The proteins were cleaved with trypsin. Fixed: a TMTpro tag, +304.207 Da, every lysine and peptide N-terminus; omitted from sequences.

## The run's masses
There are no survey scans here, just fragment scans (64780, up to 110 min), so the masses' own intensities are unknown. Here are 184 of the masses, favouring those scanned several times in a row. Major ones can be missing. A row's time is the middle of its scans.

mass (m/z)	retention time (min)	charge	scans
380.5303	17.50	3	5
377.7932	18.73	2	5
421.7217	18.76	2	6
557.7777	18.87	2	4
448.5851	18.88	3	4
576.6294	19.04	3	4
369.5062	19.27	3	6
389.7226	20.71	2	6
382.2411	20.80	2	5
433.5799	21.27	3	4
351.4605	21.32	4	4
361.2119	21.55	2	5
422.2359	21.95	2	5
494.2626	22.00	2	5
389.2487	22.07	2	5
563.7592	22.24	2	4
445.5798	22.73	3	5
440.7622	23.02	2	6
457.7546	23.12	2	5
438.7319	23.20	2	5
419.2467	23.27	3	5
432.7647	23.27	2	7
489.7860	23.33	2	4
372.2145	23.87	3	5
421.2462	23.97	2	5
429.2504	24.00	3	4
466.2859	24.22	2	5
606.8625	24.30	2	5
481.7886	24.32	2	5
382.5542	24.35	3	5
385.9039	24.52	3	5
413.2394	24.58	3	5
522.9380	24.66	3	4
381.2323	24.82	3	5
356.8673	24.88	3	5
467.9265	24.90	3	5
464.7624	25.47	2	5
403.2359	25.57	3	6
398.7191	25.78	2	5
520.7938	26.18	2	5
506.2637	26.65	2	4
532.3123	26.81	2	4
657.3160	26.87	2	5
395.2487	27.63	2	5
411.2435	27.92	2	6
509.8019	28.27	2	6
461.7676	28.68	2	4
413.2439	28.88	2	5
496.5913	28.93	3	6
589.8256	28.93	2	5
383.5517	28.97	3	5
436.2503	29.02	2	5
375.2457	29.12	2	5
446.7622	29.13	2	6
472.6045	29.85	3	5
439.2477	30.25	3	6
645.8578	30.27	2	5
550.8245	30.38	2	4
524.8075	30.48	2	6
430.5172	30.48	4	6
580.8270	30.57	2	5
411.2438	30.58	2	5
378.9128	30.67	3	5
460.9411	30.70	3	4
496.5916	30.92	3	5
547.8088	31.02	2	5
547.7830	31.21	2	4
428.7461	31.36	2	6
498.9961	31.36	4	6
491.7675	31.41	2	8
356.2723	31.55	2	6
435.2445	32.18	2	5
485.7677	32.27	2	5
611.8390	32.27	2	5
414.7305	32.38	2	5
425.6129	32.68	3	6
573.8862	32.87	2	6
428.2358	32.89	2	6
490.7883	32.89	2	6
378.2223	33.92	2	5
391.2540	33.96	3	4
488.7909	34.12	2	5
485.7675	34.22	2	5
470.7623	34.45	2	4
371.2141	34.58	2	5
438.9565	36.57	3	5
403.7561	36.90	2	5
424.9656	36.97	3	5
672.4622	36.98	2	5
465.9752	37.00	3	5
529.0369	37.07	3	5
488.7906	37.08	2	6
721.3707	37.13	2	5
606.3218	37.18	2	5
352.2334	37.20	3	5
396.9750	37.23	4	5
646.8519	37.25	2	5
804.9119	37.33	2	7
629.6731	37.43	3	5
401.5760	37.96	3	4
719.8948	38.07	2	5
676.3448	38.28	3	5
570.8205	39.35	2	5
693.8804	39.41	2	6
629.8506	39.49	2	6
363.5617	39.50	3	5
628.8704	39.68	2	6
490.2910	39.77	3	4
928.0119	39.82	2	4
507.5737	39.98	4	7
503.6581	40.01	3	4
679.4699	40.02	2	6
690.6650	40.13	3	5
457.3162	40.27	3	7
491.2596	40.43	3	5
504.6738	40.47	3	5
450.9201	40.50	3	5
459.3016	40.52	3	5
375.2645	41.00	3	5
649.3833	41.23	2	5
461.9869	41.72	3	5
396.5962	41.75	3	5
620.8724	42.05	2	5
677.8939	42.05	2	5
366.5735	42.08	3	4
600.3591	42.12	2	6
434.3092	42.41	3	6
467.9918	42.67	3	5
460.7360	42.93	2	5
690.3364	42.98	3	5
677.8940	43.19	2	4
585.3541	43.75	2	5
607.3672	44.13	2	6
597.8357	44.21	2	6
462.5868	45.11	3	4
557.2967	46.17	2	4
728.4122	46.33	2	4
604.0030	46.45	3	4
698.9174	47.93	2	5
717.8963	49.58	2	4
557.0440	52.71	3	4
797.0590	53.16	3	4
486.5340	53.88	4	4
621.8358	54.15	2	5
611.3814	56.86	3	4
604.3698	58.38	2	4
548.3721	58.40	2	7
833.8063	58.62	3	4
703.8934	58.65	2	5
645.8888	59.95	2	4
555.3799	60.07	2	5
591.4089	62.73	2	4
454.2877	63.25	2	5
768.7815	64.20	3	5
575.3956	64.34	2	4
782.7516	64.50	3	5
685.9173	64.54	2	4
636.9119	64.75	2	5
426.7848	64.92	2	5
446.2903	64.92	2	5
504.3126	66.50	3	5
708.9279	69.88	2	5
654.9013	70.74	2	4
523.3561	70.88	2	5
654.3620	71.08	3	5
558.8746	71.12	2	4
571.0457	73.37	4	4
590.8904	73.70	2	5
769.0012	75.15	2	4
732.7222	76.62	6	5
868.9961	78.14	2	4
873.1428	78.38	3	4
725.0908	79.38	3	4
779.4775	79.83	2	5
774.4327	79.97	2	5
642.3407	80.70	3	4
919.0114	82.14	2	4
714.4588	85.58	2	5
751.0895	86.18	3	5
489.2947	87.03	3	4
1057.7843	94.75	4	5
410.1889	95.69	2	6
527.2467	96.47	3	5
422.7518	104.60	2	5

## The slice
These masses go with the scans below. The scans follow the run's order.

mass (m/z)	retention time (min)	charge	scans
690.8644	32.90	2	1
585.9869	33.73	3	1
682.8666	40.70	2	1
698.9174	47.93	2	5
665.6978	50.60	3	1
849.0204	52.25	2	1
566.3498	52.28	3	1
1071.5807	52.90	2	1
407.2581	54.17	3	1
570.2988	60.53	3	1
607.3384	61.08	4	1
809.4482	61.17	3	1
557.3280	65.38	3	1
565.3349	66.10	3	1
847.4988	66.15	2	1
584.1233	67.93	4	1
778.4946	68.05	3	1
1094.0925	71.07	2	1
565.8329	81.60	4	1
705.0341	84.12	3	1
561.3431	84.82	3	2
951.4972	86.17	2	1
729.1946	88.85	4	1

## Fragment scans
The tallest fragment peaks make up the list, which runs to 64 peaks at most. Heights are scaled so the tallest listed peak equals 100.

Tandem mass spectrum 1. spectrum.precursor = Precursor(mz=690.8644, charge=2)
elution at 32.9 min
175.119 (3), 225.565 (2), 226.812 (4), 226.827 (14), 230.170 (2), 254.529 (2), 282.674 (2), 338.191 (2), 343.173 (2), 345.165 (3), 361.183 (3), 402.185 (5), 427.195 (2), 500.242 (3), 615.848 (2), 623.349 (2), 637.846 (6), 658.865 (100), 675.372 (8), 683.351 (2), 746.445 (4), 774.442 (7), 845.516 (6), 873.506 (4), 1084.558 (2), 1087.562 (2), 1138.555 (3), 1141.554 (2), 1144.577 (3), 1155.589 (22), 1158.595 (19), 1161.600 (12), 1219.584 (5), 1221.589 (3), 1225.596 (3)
Annotation:
mz,ion
658.87,precursor-64^2+
675.37,b4
774.44,b5
845.52,a6
873.51,b6
746.45,a5
361.18,y3
175.12,y1
345.17,y6-17^2+
343.17,y3-18
Putative peptide: GANQVVM(+15.99)GER
Assignment confidence: 0.90

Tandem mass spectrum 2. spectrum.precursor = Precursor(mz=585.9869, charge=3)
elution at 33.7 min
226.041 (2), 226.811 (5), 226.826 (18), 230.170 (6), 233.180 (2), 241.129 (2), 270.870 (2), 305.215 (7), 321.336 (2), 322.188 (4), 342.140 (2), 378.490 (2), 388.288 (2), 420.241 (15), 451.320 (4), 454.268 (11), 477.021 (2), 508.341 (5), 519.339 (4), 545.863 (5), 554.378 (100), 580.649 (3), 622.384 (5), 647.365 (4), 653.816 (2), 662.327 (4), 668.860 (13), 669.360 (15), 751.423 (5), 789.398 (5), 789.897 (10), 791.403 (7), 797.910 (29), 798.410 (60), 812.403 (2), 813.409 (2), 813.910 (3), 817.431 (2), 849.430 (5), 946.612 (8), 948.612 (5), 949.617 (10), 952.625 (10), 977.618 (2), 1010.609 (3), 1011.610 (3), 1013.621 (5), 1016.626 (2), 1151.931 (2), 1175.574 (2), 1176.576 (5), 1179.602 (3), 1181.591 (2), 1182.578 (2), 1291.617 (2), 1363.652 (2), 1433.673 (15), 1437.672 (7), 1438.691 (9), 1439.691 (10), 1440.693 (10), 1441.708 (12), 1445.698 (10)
Annotation:
mz,ion
669.36,y9^2+ isotope
420.24,b1
668.86,y9^2+
454.27,y5^2+
305.22,whole tag
508.34,y2
622.38,y3
849.43,b5
751.42,y4
647.37,b3
451.32,y1
Putative peptide: DINSDRENGK
Assignment confidence: 0.90

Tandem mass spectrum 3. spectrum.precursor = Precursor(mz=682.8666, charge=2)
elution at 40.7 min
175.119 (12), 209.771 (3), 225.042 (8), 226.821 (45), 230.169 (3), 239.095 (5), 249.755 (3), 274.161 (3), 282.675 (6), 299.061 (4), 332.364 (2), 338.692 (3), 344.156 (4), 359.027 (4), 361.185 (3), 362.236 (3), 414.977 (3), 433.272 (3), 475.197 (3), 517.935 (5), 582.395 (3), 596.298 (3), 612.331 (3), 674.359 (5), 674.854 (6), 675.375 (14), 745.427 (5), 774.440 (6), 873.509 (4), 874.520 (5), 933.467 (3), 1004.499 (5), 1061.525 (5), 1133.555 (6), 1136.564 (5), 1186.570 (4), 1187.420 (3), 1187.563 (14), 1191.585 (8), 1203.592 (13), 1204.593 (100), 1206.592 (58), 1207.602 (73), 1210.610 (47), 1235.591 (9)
Against scan 1, this peptide measures about 16.00 Da lighter. Recurring here: that scan's b4, b5, b6, y1 and y3.
Annotation:
mz,ion
675.38,b4
175.12,y1
774.44,b5
674.36,precursor-17^2+
344.16,y3-17
873.51,b6
362.24,b1
475.20,y4-17
361.19,y3
433.27,b2
Putative peptide: GANQVVMGER
Assignment confidence: 0.90

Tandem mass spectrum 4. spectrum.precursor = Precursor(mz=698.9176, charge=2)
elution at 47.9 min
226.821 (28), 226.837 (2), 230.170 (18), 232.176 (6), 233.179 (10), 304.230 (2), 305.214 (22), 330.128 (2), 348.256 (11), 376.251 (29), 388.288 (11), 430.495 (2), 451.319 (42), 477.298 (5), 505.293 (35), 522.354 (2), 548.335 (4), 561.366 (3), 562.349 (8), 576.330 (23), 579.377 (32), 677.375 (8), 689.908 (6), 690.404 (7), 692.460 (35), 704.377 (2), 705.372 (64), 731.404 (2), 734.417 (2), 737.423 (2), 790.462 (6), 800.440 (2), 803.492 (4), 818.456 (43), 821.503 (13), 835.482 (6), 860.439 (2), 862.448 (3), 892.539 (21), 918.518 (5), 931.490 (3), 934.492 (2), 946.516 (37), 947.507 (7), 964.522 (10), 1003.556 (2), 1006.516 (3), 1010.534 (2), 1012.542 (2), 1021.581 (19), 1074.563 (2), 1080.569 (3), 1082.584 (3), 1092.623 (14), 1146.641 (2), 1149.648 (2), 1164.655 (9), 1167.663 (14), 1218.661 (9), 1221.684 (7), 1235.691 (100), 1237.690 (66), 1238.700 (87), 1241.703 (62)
Annotation:
mz,ion
705.37,b4
818.46,b5
451.32,y1
946.52,b6
692.46,y3
505.29,b2
579.38,y2
376.25,b1
576.33,b3
305.21,whole tag
892.54,y5
1021.58,y6
821.50,y4
348.26,a1
677.38,a4
562.35,y2-17
690.40,precursor-17^2+
689.91,precursor-18^2+
790.46,a5
477.30,a2
918.52,a6
548.34,a3
803.49,y4-18
561.37,y2-18
330.13,internal-EAE
800.44,b5-18
Putative peptide: AEAELQK
Assignment confidence: 0.99

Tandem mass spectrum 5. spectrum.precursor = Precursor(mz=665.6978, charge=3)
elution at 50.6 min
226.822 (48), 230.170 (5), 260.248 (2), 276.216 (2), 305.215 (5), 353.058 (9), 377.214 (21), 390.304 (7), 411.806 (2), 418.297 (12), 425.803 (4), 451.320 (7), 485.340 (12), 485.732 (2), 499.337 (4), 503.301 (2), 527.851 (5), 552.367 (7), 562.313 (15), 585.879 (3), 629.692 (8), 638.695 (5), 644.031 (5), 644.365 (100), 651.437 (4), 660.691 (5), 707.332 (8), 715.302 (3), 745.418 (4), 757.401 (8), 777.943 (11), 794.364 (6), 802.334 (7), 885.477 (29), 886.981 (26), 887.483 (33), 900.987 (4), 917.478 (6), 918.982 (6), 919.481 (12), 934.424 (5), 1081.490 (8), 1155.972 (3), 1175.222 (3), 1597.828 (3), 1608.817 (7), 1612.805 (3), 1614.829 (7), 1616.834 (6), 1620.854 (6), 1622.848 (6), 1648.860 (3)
Annotation:
mz,ion
644.37,precursor-64^3+
377.21,y3
418.30,b1
707.33,y6
1081.49,y10-64
390.30,a1
794.36,y7
305.22,whole tag
527.85,b4^2+
934.42,y9-64
499.34,b3^2+
425.80,b2^2+
Putative peptide: IKFGM(+15.99)SSQDTTR
Assignment confidence: 0.90

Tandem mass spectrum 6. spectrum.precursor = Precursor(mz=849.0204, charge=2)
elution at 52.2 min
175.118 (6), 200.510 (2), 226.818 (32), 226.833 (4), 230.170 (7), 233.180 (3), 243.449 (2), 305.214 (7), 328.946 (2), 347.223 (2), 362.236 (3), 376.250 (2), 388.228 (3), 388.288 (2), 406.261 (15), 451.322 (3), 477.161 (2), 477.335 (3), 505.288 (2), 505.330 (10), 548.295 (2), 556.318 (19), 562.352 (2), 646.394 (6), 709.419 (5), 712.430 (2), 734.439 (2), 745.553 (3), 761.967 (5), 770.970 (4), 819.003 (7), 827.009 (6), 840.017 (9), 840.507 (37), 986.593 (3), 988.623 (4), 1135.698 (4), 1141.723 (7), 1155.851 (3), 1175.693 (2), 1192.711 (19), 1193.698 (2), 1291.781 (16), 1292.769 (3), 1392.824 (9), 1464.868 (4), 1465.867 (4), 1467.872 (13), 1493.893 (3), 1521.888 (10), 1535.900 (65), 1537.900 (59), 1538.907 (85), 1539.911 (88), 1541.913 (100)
Annotation:
mz,ion
840.51,precursor-17^2+
556.32,y6
1192.71,y9
1291.78,y10
406.26,b1
505.33,b2
840.02,precursor-18^2+
1141.72,b5
305.21,whole tag
646.39,y10^2+
175.12,y1
709.42,b4
761.97,b10^2+
1135.70,y8
988.62,y7
1292.77,b7-17
388.23,y4
477.34,a2
1175.69,y9-17
712.43,b9^2+
562.35,b3
Putative peptide: TVGFKPAGGVR
Assignment confidence: 0.99

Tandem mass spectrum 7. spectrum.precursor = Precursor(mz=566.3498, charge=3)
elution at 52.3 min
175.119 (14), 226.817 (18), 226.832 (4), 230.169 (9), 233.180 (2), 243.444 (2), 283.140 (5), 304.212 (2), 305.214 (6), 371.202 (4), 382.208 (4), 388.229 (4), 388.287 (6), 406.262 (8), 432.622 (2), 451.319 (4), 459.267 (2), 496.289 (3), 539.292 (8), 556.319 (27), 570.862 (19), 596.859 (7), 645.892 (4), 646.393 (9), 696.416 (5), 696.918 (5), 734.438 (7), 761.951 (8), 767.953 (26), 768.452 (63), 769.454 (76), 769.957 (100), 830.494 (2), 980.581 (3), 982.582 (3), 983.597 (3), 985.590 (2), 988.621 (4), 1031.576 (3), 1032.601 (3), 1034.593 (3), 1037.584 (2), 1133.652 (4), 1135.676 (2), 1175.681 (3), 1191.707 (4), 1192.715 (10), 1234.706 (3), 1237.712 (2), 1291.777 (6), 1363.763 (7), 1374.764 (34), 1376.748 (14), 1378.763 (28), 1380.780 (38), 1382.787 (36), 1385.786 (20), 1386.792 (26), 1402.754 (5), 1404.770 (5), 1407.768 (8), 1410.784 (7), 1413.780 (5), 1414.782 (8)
The same neutral mass as scan 6, at another charge and at about the same time. The peaks in common include scan 6's b1, y1, y4, y6, y7, y9, y10 and y10^2+.
Annotation:
mz,ion
556.32,y6
175.12,y1
1192.72,y9
646.39,y10^2+
406.26,b1
539.29,y6-17
596.86,y9^2+
305.21,whole tag
1291.78,y10
371.20,y4-17
988.62,y7
388.23,y4
1175.68,y9-17
459.27,y5
Putative peptide: TVGFKPAGGVR
Assignment confidence: 0.99

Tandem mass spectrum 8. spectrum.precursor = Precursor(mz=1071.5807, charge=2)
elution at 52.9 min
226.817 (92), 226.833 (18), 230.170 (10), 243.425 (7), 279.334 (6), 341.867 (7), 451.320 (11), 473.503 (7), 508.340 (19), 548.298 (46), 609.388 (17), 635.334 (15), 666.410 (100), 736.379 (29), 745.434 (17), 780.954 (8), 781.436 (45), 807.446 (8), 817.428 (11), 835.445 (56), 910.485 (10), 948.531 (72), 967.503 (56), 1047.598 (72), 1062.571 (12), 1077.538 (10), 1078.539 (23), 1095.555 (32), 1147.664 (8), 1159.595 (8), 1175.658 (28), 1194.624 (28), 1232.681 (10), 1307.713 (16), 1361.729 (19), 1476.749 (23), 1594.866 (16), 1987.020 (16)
Annotation:
mz,ion
666.41,y4
948.53,b7
1047.60,b8
835.45,b6
967.50,y7
548.30,b3
781.44,y5
1095.56,y8
736.38,b5
1194.62,y9
1175.66,b9
1476.75,b12
1078.54,y8-17
1361.73,b11
508.34,y2
609.39,y3
1594.87,y13
1307.71,y10
635.33,b4
1062.57,precursor-18^2+
451.32,y1
817.43,b6-18
910.49,y6
1232.68,b10
1077.54,y8-18
1147.66,a9
807.45,a6
Putative peptide: GADSTVLVQGEN(+0.98)GTGK
Assignment confidence: 0.99

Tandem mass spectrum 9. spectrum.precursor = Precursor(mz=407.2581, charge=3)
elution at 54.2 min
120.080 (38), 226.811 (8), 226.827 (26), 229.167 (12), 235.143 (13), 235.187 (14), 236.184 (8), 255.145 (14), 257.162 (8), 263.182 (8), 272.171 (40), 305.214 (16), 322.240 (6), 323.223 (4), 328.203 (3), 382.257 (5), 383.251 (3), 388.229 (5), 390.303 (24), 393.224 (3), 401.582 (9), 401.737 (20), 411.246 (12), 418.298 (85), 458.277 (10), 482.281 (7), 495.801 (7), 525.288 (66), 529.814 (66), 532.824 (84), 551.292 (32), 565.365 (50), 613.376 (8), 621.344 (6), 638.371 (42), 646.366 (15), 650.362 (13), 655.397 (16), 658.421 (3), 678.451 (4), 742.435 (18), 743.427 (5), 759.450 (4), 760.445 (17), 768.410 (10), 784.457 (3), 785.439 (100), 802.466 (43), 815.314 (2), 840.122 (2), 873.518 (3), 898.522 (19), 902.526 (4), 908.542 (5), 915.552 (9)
Annotation:
mz,ion
785.44,y6-17
418.30,b1
525.29,y4-17
565.37,b2
802.47,y6
638.37,y5-17
272.17,y2
120.08,Imm-F
390.30,a1
401.74,y6^2+
305.21,whole tag
655.40,y5
255.15,y2-17
411.25,y3-17
401.58,precursor-17^3+
678.45,b3
393.22,y6-17^2+
328.20,y5^2+
Putative peptide: IFLNRPR
Assignment confidence: 0.90

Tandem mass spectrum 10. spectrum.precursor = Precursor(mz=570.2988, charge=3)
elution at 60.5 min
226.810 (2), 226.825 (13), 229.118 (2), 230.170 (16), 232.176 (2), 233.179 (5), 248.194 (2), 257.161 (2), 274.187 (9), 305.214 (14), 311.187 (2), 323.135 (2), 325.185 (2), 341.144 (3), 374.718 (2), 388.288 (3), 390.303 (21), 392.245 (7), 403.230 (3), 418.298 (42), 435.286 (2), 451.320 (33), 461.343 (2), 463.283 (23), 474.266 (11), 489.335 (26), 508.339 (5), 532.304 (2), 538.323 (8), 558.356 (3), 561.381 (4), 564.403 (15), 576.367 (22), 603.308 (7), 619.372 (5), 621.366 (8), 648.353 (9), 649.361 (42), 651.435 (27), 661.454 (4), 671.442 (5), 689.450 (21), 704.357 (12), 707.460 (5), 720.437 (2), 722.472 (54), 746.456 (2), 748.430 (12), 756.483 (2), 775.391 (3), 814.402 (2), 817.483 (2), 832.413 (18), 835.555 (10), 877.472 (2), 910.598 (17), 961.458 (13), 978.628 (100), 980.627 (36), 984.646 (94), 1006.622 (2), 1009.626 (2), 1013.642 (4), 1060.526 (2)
Annotation:
mz,ion
649.36,b3
463.28,b2
832.41,y8
305.21,whole tag
961.46,y9
704.36,y6
748.43,b4
474.27,y4
274.19,y2
621.37,a3
392.25,b1
603.31,y5
403.23,y3
775.39,y7
435.29,a2
814.40,y8-18
257.16,y2-17
720.44,a4
1060.53,y10
877.47,b5
Putative peptide: SAWVEGATEAEVR
Assignment confidence: 0.99

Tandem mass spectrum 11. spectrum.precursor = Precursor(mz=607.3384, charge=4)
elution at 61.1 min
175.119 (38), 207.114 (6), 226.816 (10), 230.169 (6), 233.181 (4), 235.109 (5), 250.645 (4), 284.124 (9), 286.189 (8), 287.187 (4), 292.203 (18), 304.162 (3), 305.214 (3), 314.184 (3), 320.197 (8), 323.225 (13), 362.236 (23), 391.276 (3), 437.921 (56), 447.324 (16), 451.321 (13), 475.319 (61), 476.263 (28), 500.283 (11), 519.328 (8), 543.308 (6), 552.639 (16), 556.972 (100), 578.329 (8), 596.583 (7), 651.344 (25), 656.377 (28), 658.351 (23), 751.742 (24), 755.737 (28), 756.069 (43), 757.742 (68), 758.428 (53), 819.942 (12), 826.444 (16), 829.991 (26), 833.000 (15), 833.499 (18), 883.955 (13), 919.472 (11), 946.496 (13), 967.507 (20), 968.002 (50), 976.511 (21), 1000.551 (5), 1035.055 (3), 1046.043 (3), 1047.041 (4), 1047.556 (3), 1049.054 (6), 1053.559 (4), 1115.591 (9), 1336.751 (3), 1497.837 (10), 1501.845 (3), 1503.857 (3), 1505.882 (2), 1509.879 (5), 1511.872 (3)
Annotation:
mz,ion
556.97,y14^3+
475.32,b2
437.92,y11^3+
968.00,y17-17^2+
175.12,y1
656.38,y11^2+
476.26,y12^3+
651.34,y17^3+
362.24,b1
658.35,y6
976.51,y17^2+
967.51,y17-18^2+
552.64,b12^3+
447.32,a2
826.44,y14-17^2+
883.96,y15-17^2+
819.94,b12-17^2+
500.28,y4
919.47,y16-17^2+
284.12,internal-PAD
1115.59,b8
578.33,y10^2+
250.65,y4^2+
305.21,whole tag
304.16,y2
Putative peptide: GIPADLEDRRVEITGPVER
Assignment confidence: 0.99

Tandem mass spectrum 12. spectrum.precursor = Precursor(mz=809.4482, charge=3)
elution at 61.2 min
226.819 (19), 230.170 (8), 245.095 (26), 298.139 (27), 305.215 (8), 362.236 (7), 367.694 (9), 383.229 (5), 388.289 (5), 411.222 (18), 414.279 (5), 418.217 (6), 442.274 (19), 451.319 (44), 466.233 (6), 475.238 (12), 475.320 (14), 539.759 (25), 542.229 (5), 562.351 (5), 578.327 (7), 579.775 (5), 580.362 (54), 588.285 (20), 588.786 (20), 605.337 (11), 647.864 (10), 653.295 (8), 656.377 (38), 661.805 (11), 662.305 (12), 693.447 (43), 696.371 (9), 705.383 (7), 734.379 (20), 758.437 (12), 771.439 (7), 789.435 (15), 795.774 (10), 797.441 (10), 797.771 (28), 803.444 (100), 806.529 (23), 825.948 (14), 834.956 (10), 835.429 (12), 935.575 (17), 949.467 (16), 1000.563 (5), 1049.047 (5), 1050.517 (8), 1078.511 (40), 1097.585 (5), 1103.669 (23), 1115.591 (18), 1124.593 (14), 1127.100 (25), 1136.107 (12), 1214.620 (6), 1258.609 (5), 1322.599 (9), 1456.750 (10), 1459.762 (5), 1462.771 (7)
The same neutral mass as scan 11, in a different charge state and at about the same time. Recurring here: scan 11's b1, b2, b8, y10^2+ and y11^2+.
Annotation:
mz,ion
803.44,precursor-18^3+
656.38,y11^2+
1115.59,b8
825.95,y14-18^2+
475.32,b2
758.44,b5
647.86,y11-17^2+
834.96,y14^2+
305.22,whole tag
771.44,y7
362.24,b1
578.33,y10^2+
1097.59,b8-18
1000.56,b7
Putative peptide: GIPADLEDRRVEITGPVER
Assignment confidence: 0.90
Further peaks fit a co-eluting peptide: HYETNEPM(+15.99)PAELIEK/3 at m/z 809.09, with y1 451.32, y2 580.36, b2 605.34, y3 693.45, b3 734.38, y4 806.53, b4 835.43, y5 935.58, b5 949.47, b6 1078.51, y7 1103.67, b8 1322.60

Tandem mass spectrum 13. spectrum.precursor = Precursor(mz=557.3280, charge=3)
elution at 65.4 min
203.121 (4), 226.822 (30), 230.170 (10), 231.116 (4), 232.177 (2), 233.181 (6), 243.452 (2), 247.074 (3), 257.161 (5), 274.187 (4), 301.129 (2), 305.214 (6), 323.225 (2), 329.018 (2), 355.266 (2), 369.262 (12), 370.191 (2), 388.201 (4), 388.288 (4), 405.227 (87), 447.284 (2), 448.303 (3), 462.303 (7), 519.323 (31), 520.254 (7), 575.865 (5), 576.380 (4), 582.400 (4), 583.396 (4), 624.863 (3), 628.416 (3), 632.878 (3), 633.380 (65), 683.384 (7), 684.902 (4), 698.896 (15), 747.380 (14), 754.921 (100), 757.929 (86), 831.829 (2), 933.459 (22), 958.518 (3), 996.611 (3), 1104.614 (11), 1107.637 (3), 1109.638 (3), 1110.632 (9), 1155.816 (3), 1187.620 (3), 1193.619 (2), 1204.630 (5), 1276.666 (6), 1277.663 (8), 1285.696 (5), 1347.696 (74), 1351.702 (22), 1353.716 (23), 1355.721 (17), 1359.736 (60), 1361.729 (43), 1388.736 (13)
Annotation:
mz,ion
405.23,y3
633.38,b5^2+
519.32,b3^2+
933.46,y7
698.90,b6^2+
747.38,y6
369.26,b1^2+
520.25,y4
462.30,b2^2+
305.21,whole tag
257.16,y2-17
575.87,b4^2+
274.19,y2
388.20,y3-17
624.86,b5-17^2+
Putative peptide: KWNIDMVR
Assignment confidence: 0.99

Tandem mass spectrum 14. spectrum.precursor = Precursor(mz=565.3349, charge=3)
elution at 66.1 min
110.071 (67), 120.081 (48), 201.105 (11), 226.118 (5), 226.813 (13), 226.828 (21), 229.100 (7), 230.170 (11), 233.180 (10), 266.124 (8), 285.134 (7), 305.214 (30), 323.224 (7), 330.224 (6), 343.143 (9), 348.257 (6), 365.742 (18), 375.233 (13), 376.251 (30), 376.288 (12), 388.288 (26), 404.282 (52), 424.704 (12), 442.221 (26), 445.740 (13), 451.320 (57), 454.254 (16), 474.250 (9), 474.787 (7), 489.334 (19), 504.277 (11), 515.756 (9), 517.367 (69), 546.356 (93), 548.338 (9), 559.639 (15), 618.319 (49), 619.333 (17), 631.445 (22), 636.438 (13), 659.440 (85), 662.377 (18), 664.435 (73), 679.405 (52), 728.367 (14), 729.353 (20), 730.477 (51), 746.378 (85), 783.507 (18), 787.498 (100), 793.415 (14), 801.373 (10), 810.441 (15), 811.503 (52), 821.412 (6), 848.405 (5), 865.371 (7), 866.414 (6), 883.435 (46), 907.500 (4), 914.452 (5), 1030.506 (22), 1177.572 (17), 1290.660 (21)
Annotation:
mz,ion
787.50,b6
546.36,b3
659.44,b4
451.32,y1
679.41,y3
730.48,b5
305.21,whole tag
376.25,b1
631.45,a4
489.33,b2
662.38,y3-17
454.25,y5^2+
810.44,y4
793.42,y4-17
445.74,y5-17^2+
548.34,y2-17
343.14,internal-PMN
474.25,y6-17^2+
348.26,a1
226.12,internal-AGP
907.50,y5
Putative peptide: ALGLAGPMNNK
Assignment confidence: 0.99
Further peaks fit a co-eluting peptide: VLFFHQNETVR/3 at m/z 565.32, with y3 375.23, y4 504.28, b2 517.37, y5 618.32, b3 664.44, y6 746.38, b4 811.50, y7 883.44, y8 1030.51, y9 1177.57, y10 1290.66

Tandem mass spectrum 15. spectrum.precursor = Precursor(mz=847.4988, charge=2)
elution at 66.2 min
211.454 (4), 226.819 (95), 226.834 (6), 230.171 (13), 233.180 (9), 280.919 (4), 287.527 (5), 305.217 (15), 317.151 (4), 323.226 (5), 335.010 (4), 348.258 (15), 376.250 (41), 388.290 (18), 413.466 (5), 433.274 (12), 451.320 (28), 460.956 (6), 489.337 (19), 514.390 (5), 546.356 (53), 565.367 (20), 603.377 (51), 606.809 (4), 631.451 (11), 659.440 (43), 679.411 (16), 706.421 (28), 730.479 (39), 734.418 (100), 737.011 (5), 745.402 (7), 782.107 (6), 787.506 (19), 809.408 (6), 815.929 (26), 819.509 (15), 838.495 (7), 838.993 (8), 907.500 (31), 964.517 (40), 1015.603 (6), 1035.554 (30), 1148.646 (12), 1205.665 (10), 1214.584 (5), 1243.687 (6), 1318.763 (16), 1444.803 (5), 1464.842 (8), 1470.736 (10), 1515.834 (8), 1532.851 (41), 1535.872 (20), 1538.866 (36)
Same neutral mass as scan 14, at another charge and at about the same time. The peaks in common include scan 14's b2, b3, b4, b5, b6, y1, y3 and y5.
Annotation:
mz,ion
546.36,b3
659.44,b4
376.25,b1
964.52,y6
730.48,b5
907.50,y5
1035.55,y7
451.32,y1
565.37,y2
787.51,b6
489.34,b2
679.41,y3
1318.76,y10
348.26,a1
305.22,whole tag
1148.65,y8
631.45,a4
1205.67,y9
838.99,precursor-17^2+
838.50,precursor-18^2+
1015.60,b8
1243.69,b10
Putative peptide: ALGLAGPMNNK
Assignment confidence: 0.99

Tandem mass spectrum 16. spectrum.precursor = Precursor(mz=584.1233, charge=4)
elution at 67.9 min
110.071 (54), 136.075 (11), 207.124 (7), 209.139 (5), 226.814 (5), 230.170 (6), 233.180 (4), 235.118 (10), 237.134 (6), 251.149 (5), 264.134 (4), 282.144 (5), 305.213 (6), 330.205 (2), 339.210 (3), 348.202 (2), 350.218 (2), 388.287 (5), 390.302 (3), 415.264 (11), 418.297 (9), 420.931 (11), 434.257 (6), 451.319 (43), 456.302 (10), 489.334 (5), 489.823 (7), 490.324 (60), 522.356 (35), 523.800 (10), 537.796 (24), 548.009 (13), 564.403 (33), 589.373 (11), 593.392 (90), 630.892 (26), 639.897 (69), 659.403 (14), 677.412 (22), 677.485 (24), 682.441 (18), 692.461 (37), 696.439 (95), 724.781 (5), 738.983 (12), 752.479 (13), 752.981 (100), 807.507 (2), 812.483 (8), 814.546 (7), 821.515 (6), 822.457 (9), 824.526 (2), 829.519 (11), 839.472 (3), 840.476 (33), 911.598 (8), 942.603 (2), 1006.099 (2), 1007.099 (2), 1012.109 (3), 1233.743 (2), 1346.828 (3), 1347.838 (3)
Annotation:
mz,ion
752.98,b8^2+
696.44,b7^2+
593.39,y3
639.90,b6^2+
490.32,b3^2+
110.07,Imm-H
451.32,y1
692.46,y4
522.36,y2
630.89,b6-18^2+
548.01,b9^3+
415.26,y5^2+
829.52,y5
589.37,b5^2+
305.21,whole tag
434.26,b1
237.13,internal-HV
821.52,b9^2+
209.14,internal-HV-28
251.15,internal-LH
942.60,y6
350.22,internal-LHV
Putative peptide: EIKPTTILHVAAK
Assignment confidence: 0.99
Further peaks fit a co-eluting peptide: IATSYPHLLK/3 at m/z 584.36, with b2 489.33, y2 564.40, b4 677.41, y3 677.49, y4 814.55, b5 840.48, y5 911.60

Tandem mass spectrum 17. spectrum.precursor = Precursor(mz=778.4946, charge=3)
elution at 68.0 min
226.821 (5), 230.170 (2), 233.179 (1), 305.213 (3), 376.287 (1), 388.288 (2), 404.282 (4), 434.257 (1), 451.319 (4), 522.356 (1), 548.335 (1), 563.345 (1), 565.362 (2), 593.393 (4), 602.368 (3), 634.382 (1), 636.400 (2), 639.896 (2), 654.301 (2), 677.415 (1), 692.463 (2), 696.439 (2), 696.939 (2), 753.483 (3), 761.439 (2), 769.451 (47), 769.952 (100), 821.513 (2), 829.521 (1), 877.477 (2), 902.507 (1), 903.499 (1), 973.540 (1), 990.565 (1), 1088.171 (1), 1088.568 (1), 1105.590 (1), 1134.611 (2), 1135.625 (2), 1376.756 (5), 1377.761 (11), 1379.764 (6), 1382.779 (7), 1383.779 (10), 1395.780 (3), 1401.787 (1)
Same neutral mass as scan 16, at another charge and at about the same time. Recurring here: that scan's b6^2+, b7^2+, b9^2+, y1, y2, y3, y4 and y5.
Annotation:
mz,ion
451.32,y1
593.39,y3
305.21,whole tag
821.51,b9^2+
696.94,b7^2+ isotope
692.46,y4
696.44,b7^2+
639.90,b6^2+
434.26,b1
522.36,y2
829.52,y5
Putative peptide: EIKPTTILHVAAK
Assignment confidence: 0.90

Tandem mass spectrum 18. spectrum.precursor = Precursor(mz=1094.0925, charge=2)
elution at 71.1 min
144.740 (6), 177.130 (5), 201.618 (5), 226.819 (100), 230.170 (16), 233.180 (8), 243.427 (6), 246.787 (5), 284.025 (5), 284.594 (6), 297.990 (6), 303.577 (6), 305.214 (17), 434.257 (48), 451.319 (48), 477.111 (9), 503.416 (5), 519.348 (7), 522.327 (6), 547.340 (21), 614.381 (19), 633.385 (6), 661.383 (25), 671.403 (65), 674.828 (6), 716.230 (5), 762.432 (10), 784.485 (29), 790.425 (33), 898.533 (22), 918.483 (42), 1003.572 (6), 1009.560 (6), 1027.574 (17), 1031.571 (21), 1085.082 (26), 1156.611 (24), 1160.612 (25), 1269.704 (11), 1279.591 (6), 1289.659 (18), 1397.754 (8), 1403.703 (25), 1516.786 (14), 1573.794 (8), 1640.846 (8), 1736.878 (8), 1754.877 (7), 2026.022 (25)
Annotation:
mz,ion
671.40,y3
451.32,y1
434.26,b1
918.48,b5
790.43,b4
784.49,y4
1085.08,precursor-18^2+
1160.61,b7
661.38,b3
1403.70,b9
1156.61,y7
898.53,y5
547.34,b2
1031.57,b6
614.38,y2
1289.66,b8
1027.57,y6
305.21,whole tag
1516.79,b10
1269.70,y8
762.43,a4
1640.85,y11
1397.75,y9
1736.88,b12
1573.79,b11
519.35,a2
1003.57,a6
1009.56,y6-18
633.39,a3
Putative peptide: ELNEQLEENLGYK
Assignment confidence: 0.99

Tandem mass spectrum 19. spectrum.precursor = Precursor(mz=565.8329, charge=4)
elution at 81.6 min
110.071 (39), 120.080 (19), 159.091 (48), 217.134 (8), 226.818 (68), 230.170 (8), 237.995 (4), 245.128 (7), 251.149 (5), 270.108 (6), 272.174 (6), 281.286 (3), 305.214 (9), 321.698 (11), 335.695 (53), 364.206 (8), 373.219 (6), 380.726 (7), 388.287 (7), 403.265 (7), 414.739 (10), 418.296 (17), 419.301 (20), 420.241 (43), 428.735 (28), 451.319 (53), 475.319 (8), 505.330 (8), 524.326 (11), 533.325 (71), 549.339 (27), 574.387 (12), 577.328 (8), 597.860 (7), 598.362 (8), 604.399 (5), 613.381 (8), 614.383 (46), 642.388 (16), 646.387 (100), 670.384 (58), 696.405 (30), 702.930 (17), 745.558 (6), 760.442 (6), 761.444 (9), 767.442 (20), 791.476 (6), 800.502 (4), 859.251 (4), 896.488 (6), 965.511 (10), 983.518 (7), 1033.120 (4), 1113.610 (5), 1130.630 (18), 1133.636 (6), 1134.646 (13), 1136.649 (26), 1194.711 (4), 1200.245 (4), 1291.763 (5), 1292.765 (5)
Annotation:
mz,ion
646.39,y8^2+
533.33,b2
670.38,b3
335.70,b3^2+
159.09,Imm-W
420.24,b1
110.07,Imm-H
428.74,b4^2+
120.08,Imm-F
702.93,y9^2+
642.39,a3
524.33,y6^2+
305.21,whole tag
598.36,y7^2+ isotope
505.33,a2
217.13,internal-PF-28
597.86,y7^2+
245.13,internal-PF
403.27,y4^2+
373.22,y3
251.15,internal-LH
1292.77,y8 isotope
1291.76,y8
1194.71,y7
Putative peptide: DLHWIPFIEKPTR
Assignment confidence: 0.99
Further peaks fit a co-eluting peptide: MLFAESVYK/3 at m/z 565.99, with y1 451.32, b2 549.34, y2 614.38, b3 696.41, b4 767.44, b5 896.49, b6 983.52

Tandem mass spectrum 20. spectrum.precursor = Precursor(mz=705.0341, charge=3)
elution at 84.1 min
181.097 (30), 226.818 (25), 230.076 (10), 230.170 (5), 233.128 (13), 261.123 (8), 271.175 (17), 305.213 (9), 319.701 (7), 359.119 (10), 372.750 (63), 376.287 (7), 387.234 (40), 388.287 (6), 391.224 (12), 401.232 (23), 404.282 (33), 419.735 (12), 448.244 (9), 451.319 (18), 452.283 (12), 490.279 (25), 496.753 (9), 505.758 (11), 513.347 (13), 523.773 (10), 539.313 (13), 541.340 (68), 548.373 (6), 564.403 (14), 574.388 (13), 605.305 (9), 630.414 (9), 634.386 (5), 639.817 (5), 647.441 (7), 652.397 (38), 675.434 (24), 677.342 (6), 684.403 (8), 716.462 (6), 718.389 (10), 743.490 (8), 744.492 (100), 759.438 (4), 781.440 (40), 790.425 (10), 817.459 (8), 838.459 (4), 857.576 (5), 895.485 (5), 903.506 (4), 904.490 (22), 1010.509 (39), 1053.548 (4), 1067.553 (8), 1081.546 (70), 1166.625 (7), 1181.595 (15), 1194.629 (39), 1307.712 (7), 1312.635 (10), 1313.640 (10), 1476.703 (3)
Annotation:
mz,ion
541.34,b2
404.28,b1
490.28,y4
401.23,b4^2+
904.49,y8
271.18,b2^2+
1181.60,y10
513.35,a2
523.77,b6^2+
1313.64,y11 isotope
1312.64,y11
718.39,y6
305.21,whole tag
605.31,y5
817.46,y7
1067.55,y9
376.29,a1
319.70,b3^2+
639.82,b8-18^2+
Putative peptide: VHPYMNYSVLDAMLR
Assignment confidence: 0.99

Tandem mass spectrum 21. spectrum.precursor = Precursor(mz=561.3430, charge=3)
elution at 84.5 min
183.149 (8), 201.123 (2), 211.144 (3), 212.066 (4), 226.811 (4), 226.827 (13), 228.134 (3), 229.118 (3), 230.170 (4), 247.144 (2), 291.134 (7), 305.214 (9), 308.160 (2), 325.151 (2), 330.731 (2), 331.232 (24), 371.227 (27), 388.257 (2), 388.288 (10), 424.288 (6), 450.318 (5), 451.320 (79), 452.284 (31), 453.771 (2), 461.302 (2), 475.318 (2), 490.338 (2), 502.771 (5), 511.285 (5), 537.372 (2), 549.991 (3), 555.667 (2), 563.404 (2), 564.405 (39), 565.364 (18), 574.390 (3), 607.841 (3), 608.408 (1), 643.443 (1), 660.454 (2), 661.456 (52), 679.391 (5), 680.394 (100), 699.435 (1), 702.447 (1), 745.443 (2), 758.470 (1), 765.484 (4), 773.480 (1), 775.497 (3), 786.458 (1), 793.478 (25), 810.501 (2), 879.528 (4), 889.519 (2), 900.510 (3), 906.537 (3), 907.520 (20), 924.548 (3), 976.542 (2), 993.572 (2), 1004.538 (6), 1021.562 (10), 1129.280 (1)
Annotation:
mz,ion
680.39,b3
451.32,y1
661.46,y3
564.41,y2
452.28,b1
793.48,b4
331.23,y3^2+
907.52,b5
565.36,b2
1021.56,b6
305.21,whole tag
183.15,internal-PL-28
1004.54,b6-17
424.29,a1
879.53,a5
765.48,a4
228.13,internal-LN
229.12,internal-LD
775.50,y4
211.14,internal-PL
993.57,a6
201.12,internal-LD-28
537.37,a2
555.67,precursor-17^3+
388.26,y4^2+
758.47,y4-17
643.44,y3-18
Putative peptide: FLDLNNPLK
Assignment confidence: 0.99

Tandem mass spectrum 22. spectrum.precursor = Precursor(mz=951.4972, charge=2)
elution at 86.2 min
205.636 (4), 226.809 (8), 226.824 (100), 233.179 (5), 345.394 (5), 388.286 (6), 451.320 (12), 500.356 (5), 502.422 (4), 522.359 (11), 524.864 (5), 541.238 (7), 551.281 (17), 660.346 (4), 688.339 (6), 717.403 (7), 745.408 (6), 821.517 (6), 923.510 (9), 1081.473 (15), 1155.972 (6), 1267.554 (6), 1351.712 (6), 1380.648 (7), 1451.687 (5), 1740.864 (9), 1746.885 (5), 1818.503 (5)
Annotation:
mz,ion
551.28,b2
1081.47,b6
451.32,y1
522.36,y2
541.24,b6^2+
1380.65,b8
821.52,y4
1351.71,y8
688.34,b3
1267.55,b7
1451.69,b9
660.35,a3
Putative peptide: MDHFMDWLAK
Assignment confidence: 0.99

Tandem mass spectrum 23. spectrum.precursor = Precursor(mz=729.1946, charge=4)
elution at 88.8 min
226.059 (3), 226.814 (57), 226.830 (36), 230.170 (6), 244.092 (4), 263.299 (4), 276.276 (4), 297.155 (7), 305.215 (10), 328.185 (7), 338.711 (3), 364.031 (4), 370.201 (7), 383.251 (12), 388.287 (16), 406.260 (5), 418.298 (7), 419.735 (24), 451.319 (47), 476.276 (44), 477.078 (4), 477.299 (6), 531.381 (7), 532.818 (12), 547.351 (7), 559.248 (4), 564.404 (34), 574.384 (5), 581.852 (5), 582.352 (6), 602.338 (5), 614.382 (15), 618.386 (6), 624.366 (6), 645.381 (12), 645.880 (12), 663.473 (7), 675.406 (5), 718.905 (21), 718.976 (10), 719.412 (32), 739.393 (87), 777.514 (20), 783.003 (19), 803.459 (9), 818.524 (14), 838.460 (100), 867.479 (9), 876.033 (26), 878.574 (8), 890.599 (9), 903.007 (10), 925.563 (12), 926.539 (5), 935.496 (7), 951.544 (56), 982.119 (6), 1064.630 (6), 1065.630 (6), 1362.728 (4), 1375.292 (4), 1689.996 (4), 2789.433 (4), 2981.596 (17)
Annotation:
mz,ion
838.46,b5
739.39,b4
951.54,b6
451.32,y1
564.40,y2
876.03,y11^2+
777.51,y4
783.00,y9^2+
818.52,y10^2+
925.56,y12^2+
718.98,y7^2+
305.22,whole tag
890.60,y5
663.47,y3
547.35,internal-NK
328.19,internal-DVI
477.30,b2
1065.63,b7 isotope
982.12,y13^2+
1064.63,b7
618.39,internal-ANK
624.37,b3
675.41,internal-GANK
406.26,b1
244.09,internal-DAG
Putative peptide: TAFDVILVDAGANKINVIK
Assignment confidence: 0.99

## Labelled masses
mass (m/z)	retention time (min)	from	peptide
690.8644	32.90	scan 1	GANQVVM(+15.99)GER
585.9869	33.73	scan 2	DINSDRENGK
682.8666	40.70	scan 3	GANQVVMGER
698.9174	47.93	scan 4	AEAELQK
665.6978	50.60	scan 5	IKFGM(+15.99)SSQDTTR
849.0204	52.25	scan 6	TVGFKPAGGVR
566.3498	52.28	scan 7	TVGFKPAGGVR
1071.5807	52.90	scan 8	GADSTVLVQGEN(+0.98)GTGK
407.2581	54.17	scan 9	IFLNRPR
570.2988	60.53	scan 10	SAWVEGATEAEVR
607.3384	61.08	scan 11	GIPADLEDRRVEITGPVER
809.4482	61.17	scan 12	GIPADLEDRRVEITGPVER
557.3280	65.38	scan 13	KWNIDMVR
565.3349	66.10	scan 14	ALGLAGPMNNK
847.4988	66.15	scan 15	ALGLAGPMNNK
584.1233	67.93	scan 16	EIKPTTILHVAAK
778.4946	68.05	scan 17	EIKPTTILHVAAK
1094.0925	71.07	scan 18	ELNEQLEENLGYK
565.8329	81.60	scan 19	DLHWIPFIEKPTR
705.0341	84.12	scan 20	VHPYMNYSVLDAMLR
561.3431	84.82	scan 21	FLDLNNPLK
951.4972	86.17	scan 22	MDHFMDWLAK
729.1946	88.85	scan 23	TAFDVILVDAGANKINVIK